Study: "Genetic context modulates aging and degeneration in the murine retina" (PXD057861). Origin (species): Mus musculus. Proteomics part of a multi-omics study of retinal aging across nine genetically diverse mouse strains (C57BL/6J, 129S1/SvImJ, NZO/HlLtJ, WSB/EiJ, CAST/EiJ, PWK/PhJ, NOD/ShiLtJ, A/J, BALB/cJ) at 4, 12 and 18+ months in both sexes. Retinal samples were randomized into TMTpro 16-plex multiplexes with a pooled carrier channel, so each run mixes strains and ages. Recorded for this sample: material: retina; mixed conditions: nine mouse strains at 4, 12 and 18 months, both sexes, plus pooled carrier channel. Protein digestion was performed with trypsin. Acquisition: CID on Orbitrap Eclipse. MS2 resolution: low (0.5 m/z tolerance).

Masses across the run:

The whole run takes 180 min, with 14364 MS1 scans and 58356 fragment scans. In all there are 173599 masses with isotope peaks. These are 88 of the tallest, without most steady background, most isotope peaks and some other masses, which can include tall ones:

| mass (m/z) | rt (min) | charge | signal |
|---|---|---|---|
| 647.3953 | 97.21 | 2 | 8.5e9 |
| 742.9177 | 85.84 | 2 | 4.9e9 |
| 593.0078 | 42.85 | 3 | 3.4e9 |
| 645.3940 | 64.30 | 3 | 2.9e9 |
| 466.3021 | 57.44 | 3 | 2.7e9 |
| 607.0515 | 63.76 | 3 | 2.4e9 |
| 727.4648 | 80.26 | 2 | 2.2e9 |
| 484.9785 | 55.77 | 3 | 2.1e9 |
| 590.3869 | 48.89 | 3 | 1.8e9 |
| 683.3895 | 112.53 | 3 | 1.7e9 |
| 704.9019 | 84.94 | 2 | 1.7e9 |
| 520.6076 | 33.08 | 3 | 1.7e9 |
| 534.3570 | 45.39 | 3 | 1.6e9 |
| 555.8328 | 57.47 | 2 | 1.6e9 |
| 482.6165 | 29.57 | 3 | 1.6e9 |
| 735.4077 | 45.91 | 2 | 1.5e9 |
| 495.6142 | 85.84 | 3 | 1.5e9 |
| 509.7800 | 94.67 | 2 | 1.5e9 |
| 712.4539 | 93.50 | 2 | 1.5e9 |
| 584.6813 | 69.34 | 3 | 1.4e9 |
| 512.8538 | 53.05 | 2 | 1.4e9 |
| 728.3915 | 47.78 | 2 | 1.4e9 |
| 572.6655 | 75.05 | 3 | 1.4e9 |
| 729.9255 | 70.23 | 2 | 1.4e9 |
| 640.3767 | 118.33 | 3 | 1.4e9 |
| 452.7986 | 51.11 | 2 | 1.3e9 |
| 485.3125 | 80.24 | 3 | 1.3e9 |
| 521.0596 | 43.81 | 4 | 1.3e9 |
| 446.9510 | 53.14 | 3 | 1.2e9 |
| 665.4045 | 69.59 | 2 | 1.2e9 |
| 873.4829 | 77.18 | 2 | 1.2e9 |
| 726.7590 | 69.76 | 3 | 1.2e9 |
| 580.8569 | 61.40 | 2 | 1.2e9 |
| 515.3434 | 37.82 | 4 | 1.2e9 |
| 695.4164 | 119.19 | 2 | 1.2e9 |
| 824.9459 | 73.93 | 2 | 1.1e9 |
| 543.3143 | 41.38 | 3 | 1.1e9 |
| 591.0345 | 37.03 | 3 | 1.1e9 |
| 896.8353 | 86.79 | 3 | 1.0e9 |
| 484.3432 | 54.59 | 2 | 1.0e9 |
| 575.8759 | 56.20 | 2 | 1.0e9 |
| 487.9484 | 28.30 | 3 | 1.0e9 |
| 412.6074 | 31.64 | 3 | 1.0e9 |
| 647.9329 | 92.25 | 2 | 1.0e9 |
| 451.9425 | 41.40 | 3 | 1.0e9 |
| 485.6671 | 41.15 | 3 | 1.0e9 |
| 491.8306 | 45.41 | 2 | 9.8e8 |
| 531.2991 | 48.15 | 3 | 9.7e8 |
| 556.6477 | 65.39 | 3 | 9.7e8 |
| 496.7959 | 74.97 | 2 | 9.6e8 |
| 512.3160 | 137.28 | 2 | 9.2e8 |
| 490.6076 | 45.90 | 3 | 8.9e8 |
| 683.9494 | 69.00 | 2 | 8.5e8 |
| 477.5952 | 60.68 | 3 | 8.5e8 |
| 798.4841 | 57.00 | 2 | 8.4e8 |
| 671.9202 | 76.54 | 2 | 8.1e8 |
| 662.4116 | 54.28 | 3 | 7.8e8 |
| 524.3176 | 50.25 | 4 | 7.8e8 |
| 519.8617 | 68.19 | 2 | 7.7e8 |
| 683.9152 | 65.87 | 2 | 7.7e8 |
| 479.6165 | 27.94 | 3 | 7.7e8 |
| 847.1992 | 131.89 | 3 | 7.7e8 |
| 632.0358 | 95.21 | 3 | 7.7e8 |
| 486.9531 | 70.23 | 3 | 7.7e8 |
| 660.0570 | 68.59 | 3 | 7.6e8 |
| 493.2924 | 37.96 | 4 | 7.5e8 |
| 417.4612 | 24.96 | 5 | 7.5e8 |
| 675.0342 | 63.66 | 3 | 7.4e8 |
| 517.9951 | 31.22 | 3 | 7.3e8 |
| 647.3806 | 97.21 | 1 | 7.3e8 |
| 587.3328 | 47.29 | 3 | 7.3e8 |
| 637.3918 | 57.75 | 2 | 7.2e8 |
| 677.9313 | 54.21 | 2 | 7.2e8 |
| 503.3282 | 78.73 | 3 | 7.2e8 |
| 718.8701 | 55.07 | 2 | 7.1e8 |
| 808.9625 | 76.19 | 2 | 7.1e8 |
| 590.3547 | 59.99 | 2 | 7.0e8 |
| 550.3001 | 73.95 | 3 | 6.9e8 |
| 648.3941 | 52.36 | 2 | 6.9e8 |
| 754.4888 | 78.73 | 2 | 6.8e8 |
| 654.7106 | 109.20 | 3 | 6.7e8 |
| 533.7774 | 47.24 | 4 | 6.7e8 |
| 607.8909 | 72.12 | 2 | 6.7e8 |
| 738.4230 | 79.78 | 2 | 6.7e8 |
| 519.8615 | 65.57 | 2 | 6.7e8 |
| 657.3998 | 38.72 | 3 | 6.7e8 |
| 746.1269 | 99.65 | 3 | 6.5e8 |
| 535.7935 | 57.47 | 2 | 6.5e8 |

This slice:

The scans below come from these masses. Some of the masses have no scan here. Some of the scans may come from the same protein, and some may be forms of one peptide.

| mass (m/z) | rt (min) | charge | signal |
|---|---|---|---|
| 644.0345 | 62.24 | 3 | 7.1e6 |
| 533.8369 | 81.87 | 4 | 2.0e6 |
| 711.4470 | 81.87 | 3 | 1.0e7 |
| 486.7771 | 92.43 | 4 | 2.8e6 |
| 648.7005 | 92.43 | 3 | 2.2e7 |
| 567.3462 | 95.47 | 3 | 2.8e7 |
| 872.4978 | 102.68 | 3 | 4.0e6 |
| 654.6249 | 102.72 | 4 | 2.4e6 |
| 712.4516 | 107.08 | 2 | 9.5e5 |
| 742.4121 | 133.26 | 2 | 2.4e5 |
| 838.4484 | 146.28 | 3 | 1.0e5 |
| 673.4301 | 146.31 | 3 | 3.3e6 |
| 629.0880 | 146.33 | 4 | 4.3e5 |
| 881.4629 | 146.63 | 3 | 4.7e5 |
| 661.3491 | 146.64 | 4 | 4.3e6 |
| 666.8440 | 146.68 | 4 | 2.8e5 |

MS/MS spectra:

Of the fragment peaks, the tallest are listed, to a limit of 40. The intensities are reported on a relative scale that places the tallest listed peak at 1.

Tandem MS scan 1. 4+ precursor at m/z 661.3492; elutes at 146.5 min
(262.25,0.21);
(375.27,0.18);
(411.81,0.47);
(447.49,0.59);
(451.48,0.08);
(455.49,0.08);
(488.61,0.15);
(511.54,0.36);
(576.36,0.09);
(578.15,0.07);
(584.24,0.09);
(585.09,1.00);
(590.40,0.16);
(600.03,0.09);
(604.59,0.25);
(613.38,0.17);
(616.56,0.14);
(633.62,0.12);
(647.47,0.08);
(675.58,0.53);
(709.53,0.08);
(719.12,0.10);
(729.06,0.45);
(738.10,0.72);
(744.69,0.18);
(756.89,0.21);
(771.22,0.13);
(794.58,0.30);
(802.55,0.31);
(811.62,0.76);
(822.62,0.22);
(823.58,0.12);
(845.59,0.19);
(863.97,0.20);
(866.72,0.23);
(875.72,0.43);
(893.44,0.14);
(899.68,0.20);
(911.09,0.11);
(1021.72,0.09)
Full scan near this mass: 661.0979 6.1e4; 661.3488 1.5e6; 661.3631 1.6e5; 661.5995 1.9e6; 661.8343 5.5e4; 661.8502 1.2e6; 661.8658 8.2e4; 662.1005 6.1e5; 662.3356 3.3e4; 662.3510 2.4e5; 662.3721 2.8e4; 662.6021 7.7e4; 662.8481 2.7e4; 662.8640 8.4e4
Peptide call: [+304.2071]-EVAAFAQFGSDLDAATQQLLSR
Match confidence: 0.99
Runners-up: n/a
Source protein: ATP synthase F(1) complex subunit alpha, mitochondrial (Atp5f1a, Q03265)
Assignments: y2 (262.25) | y3 (375.27) | b6²⁺ (447.49) | y4 (488.61) | b7²⁺ (511.54) | b8²⁺ (585.09) | b3 (604.59) | y5 (616.56) | a4 (647.47) | b4 (675.58) | y13²⁺ (709.53) | y14²⁺ (738.10) | y6 (744.69) | b12²⁺ (771.22) | a5 (794.58) | y15²⁺ (811.62) | b5 (822.62) | b5+i (823.58) | y7 (845.59) | b14²⁺ (863.97) | y16-H2O²⁺ (866.72) | y16²⁺ (875.72) | b6 (893.44) | b15²⁺ or y8-NH3 (899.68) | y17²⁺ (911.09) | b7 (1021.72)

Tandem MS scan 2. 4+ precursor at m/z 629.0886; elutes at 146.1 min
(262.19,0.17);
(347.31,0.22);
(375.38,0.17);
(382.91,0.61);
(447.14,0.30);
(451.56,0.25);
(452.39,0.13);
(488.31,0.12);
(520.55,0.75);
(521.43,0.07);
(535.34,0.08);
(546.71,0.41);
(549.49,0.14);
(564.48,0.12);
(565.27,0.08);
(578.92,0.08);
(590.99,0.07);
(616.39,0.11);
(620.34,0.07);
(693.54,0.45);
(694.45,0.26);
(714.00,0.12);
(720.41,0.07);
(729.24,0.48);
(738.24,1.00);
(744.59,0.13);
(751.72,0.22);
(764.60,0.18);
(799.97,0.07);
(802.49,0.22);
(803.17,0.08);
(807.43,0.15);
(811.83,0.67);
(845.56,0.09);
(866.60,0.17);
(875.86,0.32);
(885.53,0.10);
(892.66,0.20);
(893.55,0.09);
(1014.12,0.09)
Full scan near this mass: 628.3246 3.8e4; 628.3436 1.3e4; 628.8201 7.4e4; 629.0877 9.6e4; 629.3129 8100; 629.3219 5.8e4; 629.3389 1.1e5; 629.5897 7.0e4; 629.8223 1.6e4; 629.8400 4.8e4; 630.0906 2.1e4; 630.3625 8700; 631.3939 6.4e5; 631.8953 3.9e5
Relative to scan 1, this peptide measures about 129.04 Da lighter. Shared peaks include that scan's y3, y4, y5, y6, y7, y14²⁺, y15²⁺ and y16²⁺. Moved by the same mass, divided by the ion's charge: scan 1's b5 to 693.54 (b4 here), b6 to 764.60 (b5 here), b6²⁺ to 382.91 (b5²⁺ here), b7 to 892.66 (b6 here), b8²⁺ to 520.55 (b7²⁺ here).
Peptide call: [+304.2071]-VAAFAQFGSDLDAATQQLLSR
Match confidence: 0.99
Runners-up: n/a
Source protein: ATP synthase F(1) complex subunit alpha, mitochondrial (Atp5f1a, Q03265)
Assignments: y2 (262.19) | b4²⁺ (347.31) | y3 (375.38) | b5²⁺ (382.91) | y4 (488.31) | b7²⁺ (520.55) | y5 (616.39) | b4 (693.54) | b4+i (694.45) | y14²⁺ (738.24) | y6 (744.59) | b5 (764.60) | y15-H2O²⁺ (802.49) | y15²⁺ (811.83) | y7 (845.56) | y16-H2O²⁺ (866.60) | y16²⁺ (875.86) | b15²⁺ (885.53) | b6 (892.66) | b6+i (893.55)

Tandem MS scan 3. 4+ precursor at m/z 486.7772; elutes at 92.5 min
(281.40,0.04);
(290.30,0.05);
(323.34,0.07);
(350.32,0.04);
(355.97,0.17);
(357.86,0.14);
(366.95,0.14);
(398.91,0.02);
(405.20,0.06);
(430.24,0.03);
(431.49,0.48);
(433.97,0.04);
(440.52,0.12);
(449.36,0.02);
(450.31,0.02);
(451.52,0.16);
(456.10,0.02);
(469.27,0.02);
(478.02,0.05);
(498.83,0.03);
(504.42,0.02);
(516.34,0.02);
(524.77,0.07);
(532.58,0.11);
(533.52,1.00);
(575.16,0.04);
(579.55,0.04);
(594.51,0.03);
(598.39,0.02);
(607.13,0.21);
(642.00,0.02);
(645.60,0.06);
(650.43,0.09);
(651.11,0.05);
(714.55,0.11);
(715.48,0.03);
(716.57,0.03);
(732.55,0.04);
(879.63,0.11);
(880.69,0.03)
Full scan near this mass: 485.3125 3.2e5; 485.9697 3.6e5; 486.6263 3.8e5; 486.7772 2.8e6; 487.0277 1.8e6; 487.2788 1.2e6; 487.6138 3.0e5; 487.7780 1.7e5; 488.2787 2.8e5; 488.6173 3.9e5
Peptide call: [+304.2071]-LNISFPATGC[+57.0215]QK[+304.2071]
Match confidence: 0.99
Runners-up: n/a
Source protein: Small ribosomal subunit protein eS6 (Rps6, P62754)
Assignments: y2²⁺ (290.30) | b4²⁺ (366.95) | y4²⁺ (398.91) | b5²⁺ or y5-H2O²⁺ (440.52) | y5²⁺ (449.36) | y1 (451.52) | a2 (504.42) | b2 (532.58) | y7²⁺ (533.52) | b8²⁺ (575.16) | y2 (579.55) | b9-H2O²⁺ (594.51) | y8²⁺ (607.13) | b3 (645.60) | y9²⁺ (650.43) | b4-H2O (714.55) | b4 (732.55) | b5 (879.63)

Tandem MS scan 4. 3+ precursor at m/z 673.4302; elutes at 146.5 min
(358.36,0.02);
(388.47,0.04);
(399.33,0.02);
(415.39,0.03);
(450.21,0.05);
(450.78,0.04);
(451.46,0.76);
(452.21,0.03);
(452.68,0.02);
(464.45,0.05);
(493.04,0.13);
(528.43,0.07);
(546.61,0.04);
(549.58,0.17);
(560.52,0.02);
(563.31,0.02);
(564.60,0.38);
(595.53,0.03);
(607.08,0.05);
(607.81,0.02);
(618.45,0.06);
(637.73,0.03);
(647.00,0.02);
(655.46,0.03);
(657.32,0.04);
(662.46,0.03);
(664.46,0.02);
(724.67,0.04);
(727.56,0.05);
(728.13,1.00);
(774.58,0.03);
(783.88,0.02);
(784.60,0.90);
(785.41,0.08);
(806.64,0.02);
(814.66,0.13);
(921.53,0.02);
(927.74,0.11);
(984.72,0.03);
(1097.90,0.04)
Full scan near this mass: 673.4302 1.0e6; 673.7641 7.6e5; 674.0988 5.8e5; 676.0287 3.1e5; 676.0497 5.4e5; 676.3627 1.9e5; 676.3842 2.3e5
Peptide call: [+304.2071]-ISLPVIGLDELLK[+304.2071]
Match confidence: 0.99
Runners-up: n/a
Source protein: Sarcoplasmic/endoplasmic reticulum calcium ATPase 1 (Atp2a1, Q8R429)
Assignments: y1 (451.46) | b6²⁺ (464.45) | b7²⁺ (493.04) | b8²⁺ (549.58) | y2 (564.60) | b9²⁺ (607.08) | b3 (618.45) | b10-H2O²⁺ (662.46) | b11²⁺ (728.13) | b12²⁺ (784.60) | y4 (806.64) | b5 (814.66) | y5 (921.53) | b6 (927.74) | b7 (984.72) | b8 (1097.90)

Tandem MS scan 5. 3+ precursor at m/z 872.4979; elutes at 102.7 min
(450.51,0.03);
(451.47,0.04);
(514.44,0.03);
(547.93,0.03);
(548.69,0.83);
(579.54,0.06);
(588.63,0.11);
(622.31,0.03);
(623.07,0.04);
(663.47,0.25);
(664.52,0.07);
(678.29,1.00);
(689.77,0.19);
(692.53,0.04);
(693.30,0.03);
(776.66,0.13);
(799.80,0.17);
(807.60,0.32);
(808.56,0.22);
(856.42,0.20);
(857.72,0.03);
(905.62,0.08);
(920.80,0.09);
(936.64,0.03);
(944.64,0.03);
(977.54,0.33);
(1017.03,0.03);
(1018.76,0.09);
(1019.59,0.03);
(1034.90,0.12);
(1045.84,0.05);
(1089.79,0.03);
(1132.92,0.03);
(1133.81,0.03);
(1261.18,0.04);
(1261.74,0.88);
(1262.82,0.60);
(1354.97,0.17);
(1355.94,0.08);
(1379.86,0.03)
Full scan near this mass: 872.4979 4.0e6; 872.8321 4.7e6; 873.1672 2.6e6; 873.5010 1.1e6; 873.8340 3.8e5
Peptide call: [+304.2071]-ALVTPASTSEPPAALELDPK[+304.2071]
Match confidence: 0.99
Runners-up: n/a
Source protein: Receptor expression-enhancing protein 6 (Reep6, Q9JM62)
Assignments: y1 (451.47) | y2 (548.69) | b3 (588.63) | y3 (663.47) | y3+i (664.52) | y10²⁺ (678.29) | b4 (689.77) | y4 (776.66) | b14²⁺ (799.80) | b15²⁺ (856.42) | b6 (857.72) | y5 (905.62) | b16²⁺ (920.80) | b7 (944.64) | b17²⁺ (977.54) | y6 (1018.76) | y6+i (1019.59) | b18²⁺ (1034.90) | b8 (1045.84) | y7 (1089.79) | b9 (1132.92) | b9+i (1133.81) | b10 (1261.74) | b10+i (1262.82) | y10 (1354.97) | y10+i (1355.94)

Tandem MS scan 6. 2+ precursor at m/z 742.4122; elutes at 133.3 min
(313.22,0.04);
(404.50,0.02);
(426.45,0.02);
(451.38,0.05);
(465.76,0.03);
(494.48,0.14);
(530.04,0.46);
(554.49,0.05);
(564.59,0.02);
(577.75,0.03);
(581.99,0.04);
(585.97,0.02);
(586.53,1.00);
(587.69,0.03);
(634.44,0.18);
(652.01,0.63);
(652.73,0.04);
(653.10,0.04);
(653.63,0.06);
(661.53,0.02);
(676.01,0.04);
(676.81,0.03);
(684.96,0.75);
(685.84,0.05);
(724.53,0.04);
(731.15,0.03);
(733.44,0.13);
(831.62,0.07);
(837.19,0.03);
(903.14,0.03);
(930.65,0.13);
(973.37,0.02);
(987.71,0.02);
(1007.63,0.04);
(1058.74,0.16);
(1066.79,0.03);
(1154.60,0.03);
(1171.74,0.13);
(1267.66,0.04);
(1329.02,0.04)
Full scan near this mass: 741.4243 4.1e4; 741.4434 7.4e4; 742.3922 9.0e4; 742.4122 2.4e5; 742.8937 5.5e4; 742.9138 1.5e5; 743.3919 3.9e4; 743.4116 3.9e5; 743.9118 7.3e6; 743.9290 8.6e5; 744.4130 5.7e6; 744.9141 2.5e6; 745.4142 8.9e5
Peptide call: [+304.2071]-VLNEAVGALMY
Match confidence: 0.90
Runners-up: n/a
Source protein: C-terminal-binding protein 1 (Ctbp1, O88712)
Assignments: y2 (313.22) | b1 (404.50) | y3 (426.45) | y5 (554.49) | y7 (724.53) | parent-H2O²⁺ (733.44) | b5 (831.62) | b6 (930.65) | b7 (987.71) | b8 (1058.74) | b9 (1171.74)

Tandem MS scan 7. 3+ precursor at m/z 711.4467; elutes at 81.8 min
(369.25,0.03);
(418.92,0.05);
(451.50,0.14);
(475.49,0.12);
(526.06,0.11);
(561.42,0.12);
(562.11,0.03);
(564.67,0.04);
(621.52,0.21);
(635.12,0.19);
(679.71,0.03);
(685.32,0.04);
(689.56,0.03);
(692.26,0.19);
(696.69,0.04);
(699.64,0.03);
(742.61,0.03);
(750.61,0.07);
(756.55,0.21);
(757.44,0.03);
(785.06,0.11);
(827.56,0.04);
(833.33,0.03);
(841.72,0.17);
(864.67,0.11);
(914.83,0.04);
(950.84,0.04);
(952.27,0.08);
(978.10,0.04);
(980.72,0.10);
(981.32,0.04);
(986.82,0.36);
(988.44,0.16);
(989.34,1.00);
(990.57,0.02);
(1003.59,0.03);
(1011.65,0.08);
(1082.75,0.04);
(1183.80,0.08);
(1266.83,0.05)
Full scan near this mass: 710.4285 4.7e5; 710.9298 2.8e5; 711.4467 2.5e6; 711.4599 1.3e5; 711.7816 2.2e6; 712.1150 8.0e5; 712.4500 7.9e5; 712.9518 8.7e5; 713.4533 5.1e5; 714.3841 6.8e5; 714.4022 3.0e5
Peptide call: [+304.2071]-K[+304.2071]VITAFNEGLK[+304.2071]
Match confidence: 0.99
Runners-up: n/a
Source protein: Hemoglobin subunit beta-2 (Hbb-b2, P02089) (or a close relative)
Assignments: b2²⁺ (418.92) | y1 (451.50) | b3²⁺ (475.49) | b4²⁺ (526.06) | b5²⁺ (561.42) | y2 (564.67) | y3 (621.52) | b6²⁺ (635.12) | y10-H2O²⁺ (689.56) | b7²⁺ (692.26) | y4 (750.61) | b8²⁺ (756.55) | b9²⁺ (785.06) | b10²⁺ (841.72) | y5 (864.67) | y6 (1011.65) | y7 (1082.75) | y8 (1183.80)

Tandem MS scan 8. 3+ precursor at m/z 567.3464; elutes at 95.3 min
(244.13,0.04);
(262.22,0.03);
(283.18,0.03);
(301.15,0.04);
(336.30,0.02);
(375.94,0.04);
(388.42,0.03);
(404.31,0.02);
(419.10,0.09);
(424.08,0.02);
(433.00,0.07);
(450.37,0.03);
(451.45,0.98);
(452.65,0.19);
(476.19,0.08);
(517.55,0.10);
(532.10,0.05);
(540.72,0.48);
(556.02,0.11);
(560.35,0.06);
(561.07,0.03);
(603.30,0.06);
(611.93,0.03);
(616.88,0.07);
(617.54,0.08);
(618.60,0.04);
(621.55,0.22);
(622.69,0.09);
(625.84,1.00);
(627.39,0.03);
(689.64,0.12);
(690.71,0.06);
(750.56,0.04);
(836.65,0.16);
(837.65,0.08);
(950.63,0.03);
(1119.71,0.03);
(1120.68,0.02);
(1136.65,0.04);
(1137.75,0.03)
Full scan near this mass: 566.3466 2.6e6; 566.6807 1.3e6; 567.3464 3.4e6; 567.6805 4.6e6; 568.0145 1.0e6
Compared with scan 7, this peptide measures about 432.30 Da lighter. Recurring here: that scan's y1, y3 and y4. Moved by the same mass, divided by the ion's charge: that scan's b6²⁺ to 419.10 (b5²⁺ here), b8²⁺ to 540.72 (b7²⁺ here), b10²⁺ to 625.84 (b9²⁺ here).
Peptide call: [+304.2071]-VITAFNEGLK[+304.2071]
Match confidence: 0.99
Runners-up: n/a
Source protein: Hemoglobin subunit beta-2 (Hbb-b2, P02089) (or a close relative)
Assignments: y4²⁺ (375.94) | b1 (404.31) | b5²⁺ (419.10) | y5²⁺ (433.00) | y1 (451.45) | y1+i (452.65) | b2 (517.55) | b7²⁺ (540.72) | y3 (621.55) | y3+i (622.69) | b9²⁺ (625.84) | b4 (689.64) | b4+i (690.71) | y4 (750.56) | b5 (836.65) | b5+i (837.65) | b6 (950.63) | b8-NH3 (1119.71) | b8-NH3+i (1120.68) | b8 (1136.65) | b8+i (1137.75)

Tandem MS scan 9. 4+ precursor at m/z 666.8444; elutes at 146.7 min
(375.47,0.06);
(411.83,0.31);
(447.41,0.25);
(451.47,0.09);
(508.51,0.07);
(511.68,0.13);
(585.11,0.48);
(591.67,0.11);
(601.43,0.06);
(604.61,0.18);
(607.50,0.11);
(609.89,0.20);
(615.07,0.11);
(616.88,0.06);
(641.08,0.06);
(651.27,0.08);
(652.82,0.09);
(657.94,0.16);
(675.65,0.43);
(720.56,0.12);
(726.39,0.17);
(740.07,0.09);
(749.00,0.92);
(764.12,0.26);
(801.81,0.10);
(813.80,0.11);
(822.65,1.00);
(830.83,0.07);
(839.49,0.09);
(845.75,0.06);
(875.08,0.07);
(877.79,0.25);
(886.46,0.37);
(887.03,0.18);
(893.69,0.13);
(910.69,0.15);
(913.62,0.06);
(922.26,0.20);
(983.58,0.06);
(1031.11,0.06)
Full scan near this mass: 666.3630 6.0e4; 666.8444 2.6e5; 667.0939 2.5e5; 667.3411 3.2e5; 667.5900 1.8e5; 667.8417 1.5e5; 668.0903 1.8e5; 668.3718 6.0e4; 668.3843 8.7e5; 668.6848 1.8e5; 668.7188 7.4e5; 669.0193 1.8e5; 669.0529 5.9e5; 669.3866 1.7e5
Peptide call: [+304.2071]-EVAAFAQFGSDLDAATQQLLSR, carrying a sodium ion in place of a proton (+21.982 Da) at an undetermined site
Match confidence: 0.40
Runners-up: n/a
Source protein: ATP synthase F(1) complex subunit alpha, mitochondrial (Atp5f1a, Q03265), if the peptide is right
Assignments: y3 (375.47) | b7²⁺ (511.68) | b8²⁺ (585.11) | b3 (604.61) | b4 (675.65) | y13²⁺ (720.56) | y14-H2O²⁺ (740.07) | y14²⁺ (749.00) | y15-H2O²⁺ (813.80) | b5 or y15²⁺ (822.65) | b13-H2O²⁺ (830.83) | b13²⁺ (839.49) | y7 (845.75) | b14²⁺ (875.08) | y16-H2O²⁺ (877.79) | y16²⁺ (886.46) | b6 (893.69) | b15²⁺ (910.69) | y17²⁺ (922.26) | y19²⁺ (1031.11)

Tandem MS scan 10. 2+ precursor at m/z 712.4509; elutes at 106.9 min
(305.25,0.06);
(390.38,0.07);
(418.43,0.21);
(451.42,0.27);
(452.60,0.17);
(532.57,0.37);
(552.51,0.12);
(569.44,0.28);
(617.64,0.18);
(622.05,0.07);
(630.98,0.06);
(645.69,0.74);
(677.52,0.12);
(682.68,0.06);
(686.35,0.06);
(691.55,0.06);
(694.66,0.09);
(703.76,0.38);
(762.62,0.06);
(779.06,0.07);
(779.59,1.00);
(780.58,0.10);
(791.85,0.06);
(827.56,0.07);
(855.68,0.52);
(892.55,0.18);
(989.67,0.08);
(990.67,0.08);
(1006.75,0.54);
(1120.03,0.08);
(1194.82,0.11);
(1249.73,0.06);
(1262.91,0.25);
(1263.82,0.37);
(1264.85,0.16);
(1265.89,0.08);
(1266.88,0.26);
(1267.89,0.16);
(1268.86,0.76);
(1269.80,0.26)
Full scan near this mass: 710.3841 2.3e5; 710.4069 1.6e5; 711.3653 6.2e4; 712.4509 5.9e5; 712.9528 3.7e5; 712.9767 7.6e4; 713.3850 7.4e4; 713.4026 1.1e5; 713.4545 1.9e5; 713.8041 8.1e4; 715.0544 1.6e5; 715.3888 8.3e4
Peptide call: [+304.2071]-LNIPLPPISR
Match confidence: 0.99
Runners-up: n/a
Source protein: Dol-P-Glc:Glc(2)Man(9)GlcNAc(2)-PP-Dol alpha-1,2-glucosyltransferase (Alg10b, Q3UGP8)
Assignments: b1 (418.43) | b2 (532.57) | y5-NH3 (552.51) | y5 (569.44) | a3 (617.64) | b3 (645.69) | y6 (682.68) | parent-H2O²⁺ (703.76) | y7-NH3 (762.62) | y7 (779.59) | y7+i (780.58) | b5 (855.68) | y8 (892.55) | y9-NH3 (989.67) | y9 (1006.75)

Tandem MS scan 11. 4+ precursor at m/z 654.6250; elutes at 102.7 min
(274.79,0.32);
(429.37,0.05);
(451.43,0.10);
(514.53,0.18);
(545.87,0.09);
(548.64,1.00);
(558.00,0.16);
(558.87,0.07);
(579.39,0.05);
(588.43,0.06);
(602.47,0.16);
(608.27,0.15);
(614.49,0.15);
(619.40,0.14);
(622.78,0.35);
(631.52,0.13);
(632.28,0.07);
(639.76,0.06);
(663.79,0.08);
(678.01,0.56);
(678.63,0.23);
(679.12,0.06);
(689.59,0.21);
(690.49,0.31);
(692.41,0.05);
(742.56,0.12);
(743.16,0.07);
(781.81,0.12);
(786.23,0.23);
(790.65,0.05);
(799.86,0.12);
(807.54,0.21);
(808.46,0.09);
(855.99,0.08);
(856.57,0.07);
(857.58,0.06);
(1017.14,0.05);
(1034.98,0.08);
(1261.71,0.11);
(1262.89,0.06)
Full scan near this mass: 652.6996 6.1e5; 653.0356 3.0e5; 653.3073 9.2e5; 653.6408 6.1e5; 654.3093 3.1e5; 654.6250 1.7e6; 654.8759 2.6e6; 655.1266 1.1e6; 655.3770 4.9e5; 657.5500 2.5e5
The same neutral mass as scan 5, at another charge and at about the same time. Shared peaks include that scan's b4, b10, b14²⁺, b15²⁺, b18²⁺, y1, y2 and y10²⁺.
Peptide call: [+304.2071]-ALVTPASTSEPPAALELDPK[+304.2071]
Match confidence: 0.90
Runners-up: n/a
Source protein: Receptor expression-enhancing protein 6 (Reep6, Q9JM62)
Assignments: y2²⁺ (274.79) | b6²⁺ (429.37) | y1 (451.43) | y2 (548.64) | b3 (588.43) | b10-H2O²⁺ (622.78) | b10²⁺ (631.52) | y10²⁺ (678.01) | b4 (689.59) | y11²⁺ (742.56) | y12²⁺ (786.23) | b14-H2O²⁺ (790.65) | b14²⁺ (799.86) | b15²⁺ (855.99) | b18²⁺ (1034.98) | b10 (1261.71) | b10+i (1262.89)

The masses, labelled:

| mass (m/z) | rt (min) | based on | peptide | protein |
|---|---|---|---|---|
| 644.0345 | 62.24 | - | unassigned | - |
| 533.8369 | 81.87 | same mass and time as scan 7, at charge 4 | [+304.2071]-K[+304.2071]VITAFNEGLK[+304.2071] | Hbb-b2 (or a close relative) |
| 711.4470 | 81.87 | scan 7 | [+304.2071]-K[+304.2071]VITAFNEGLK[+304.2071] | Hbb-b2 (or a close relative) |
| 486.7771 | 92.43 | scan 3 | [+304.2071]-LNISFPATGC[+57.0215]QK[+304.2071] | Rps6 |
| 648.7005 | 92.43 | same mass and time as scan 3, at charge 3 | [+304.2071]-LNISFPATGC[+57.0215]QK[+304.2071] | Rps6 |
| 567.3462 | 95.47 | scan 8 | [+304.2071]-VITAFNEGLK[+304.2071] | Hbb-b2 (or a close relative) |
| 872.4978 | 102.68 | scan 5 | [+304.2071]-ALVTPASTSEPPAALELDPK[+304.2071] | Reep6 |
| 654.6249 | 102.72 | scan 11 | [+304.2071]-ALVTPASTSEPPAALELDPK[+304.2071] | Reep6 |
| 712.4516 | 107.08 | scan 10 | [+304.2071]-LNIPLPPISR | Alg10b |
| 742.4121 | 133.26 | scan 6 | [+304.2071]-VLNEAVGALMY | Ctbp1 |
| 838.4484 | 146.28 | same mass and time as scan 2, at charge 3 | [+304.2071]-VAAFAQFGSDLDAATQQLLSR | Atp5f1a |
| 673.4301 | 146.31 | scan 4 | [+304.2071]-ISLPVIGLDELLK[+304.2071] | Atp2a1 |
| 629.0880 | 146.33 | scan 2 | [+304.2071]-VAAFAQFGSDLDAATQQLLSR | Atp5f1a |
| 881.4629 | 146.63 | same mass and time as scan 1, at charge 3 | [+304.2071]-EVAAFAQFGSDLDAATQQLLSR | Atp5f1a |
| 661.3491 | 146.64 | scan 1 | [+304.2071]-EVAAFAQFGSDLDAATQQLLSR | Atp5f1a |
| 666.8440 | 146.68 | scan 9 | [+304.2071]-EVAAFAQFGSDLDAATQQLLSR with a sodium ion in place of a proton (+21.982 Da); the site is not settled (only a guess) | Atp5f1a, if the peptide is right |

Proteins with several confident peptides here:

- Scans 1 and 2: 2 peptides of ATP synthase F(1) complex subunit alpha, mitochondrial (Atp5f1a, Q03265). These scans cover residues 442-463 of its 553 residues. Scan 9 may belong here too.
- Scans 7 and 8: 2 peptides of Hemoglobin subunit beta-2 (Hbb-b2, P02089). These scans cover residues 67-77 of its 147 residues.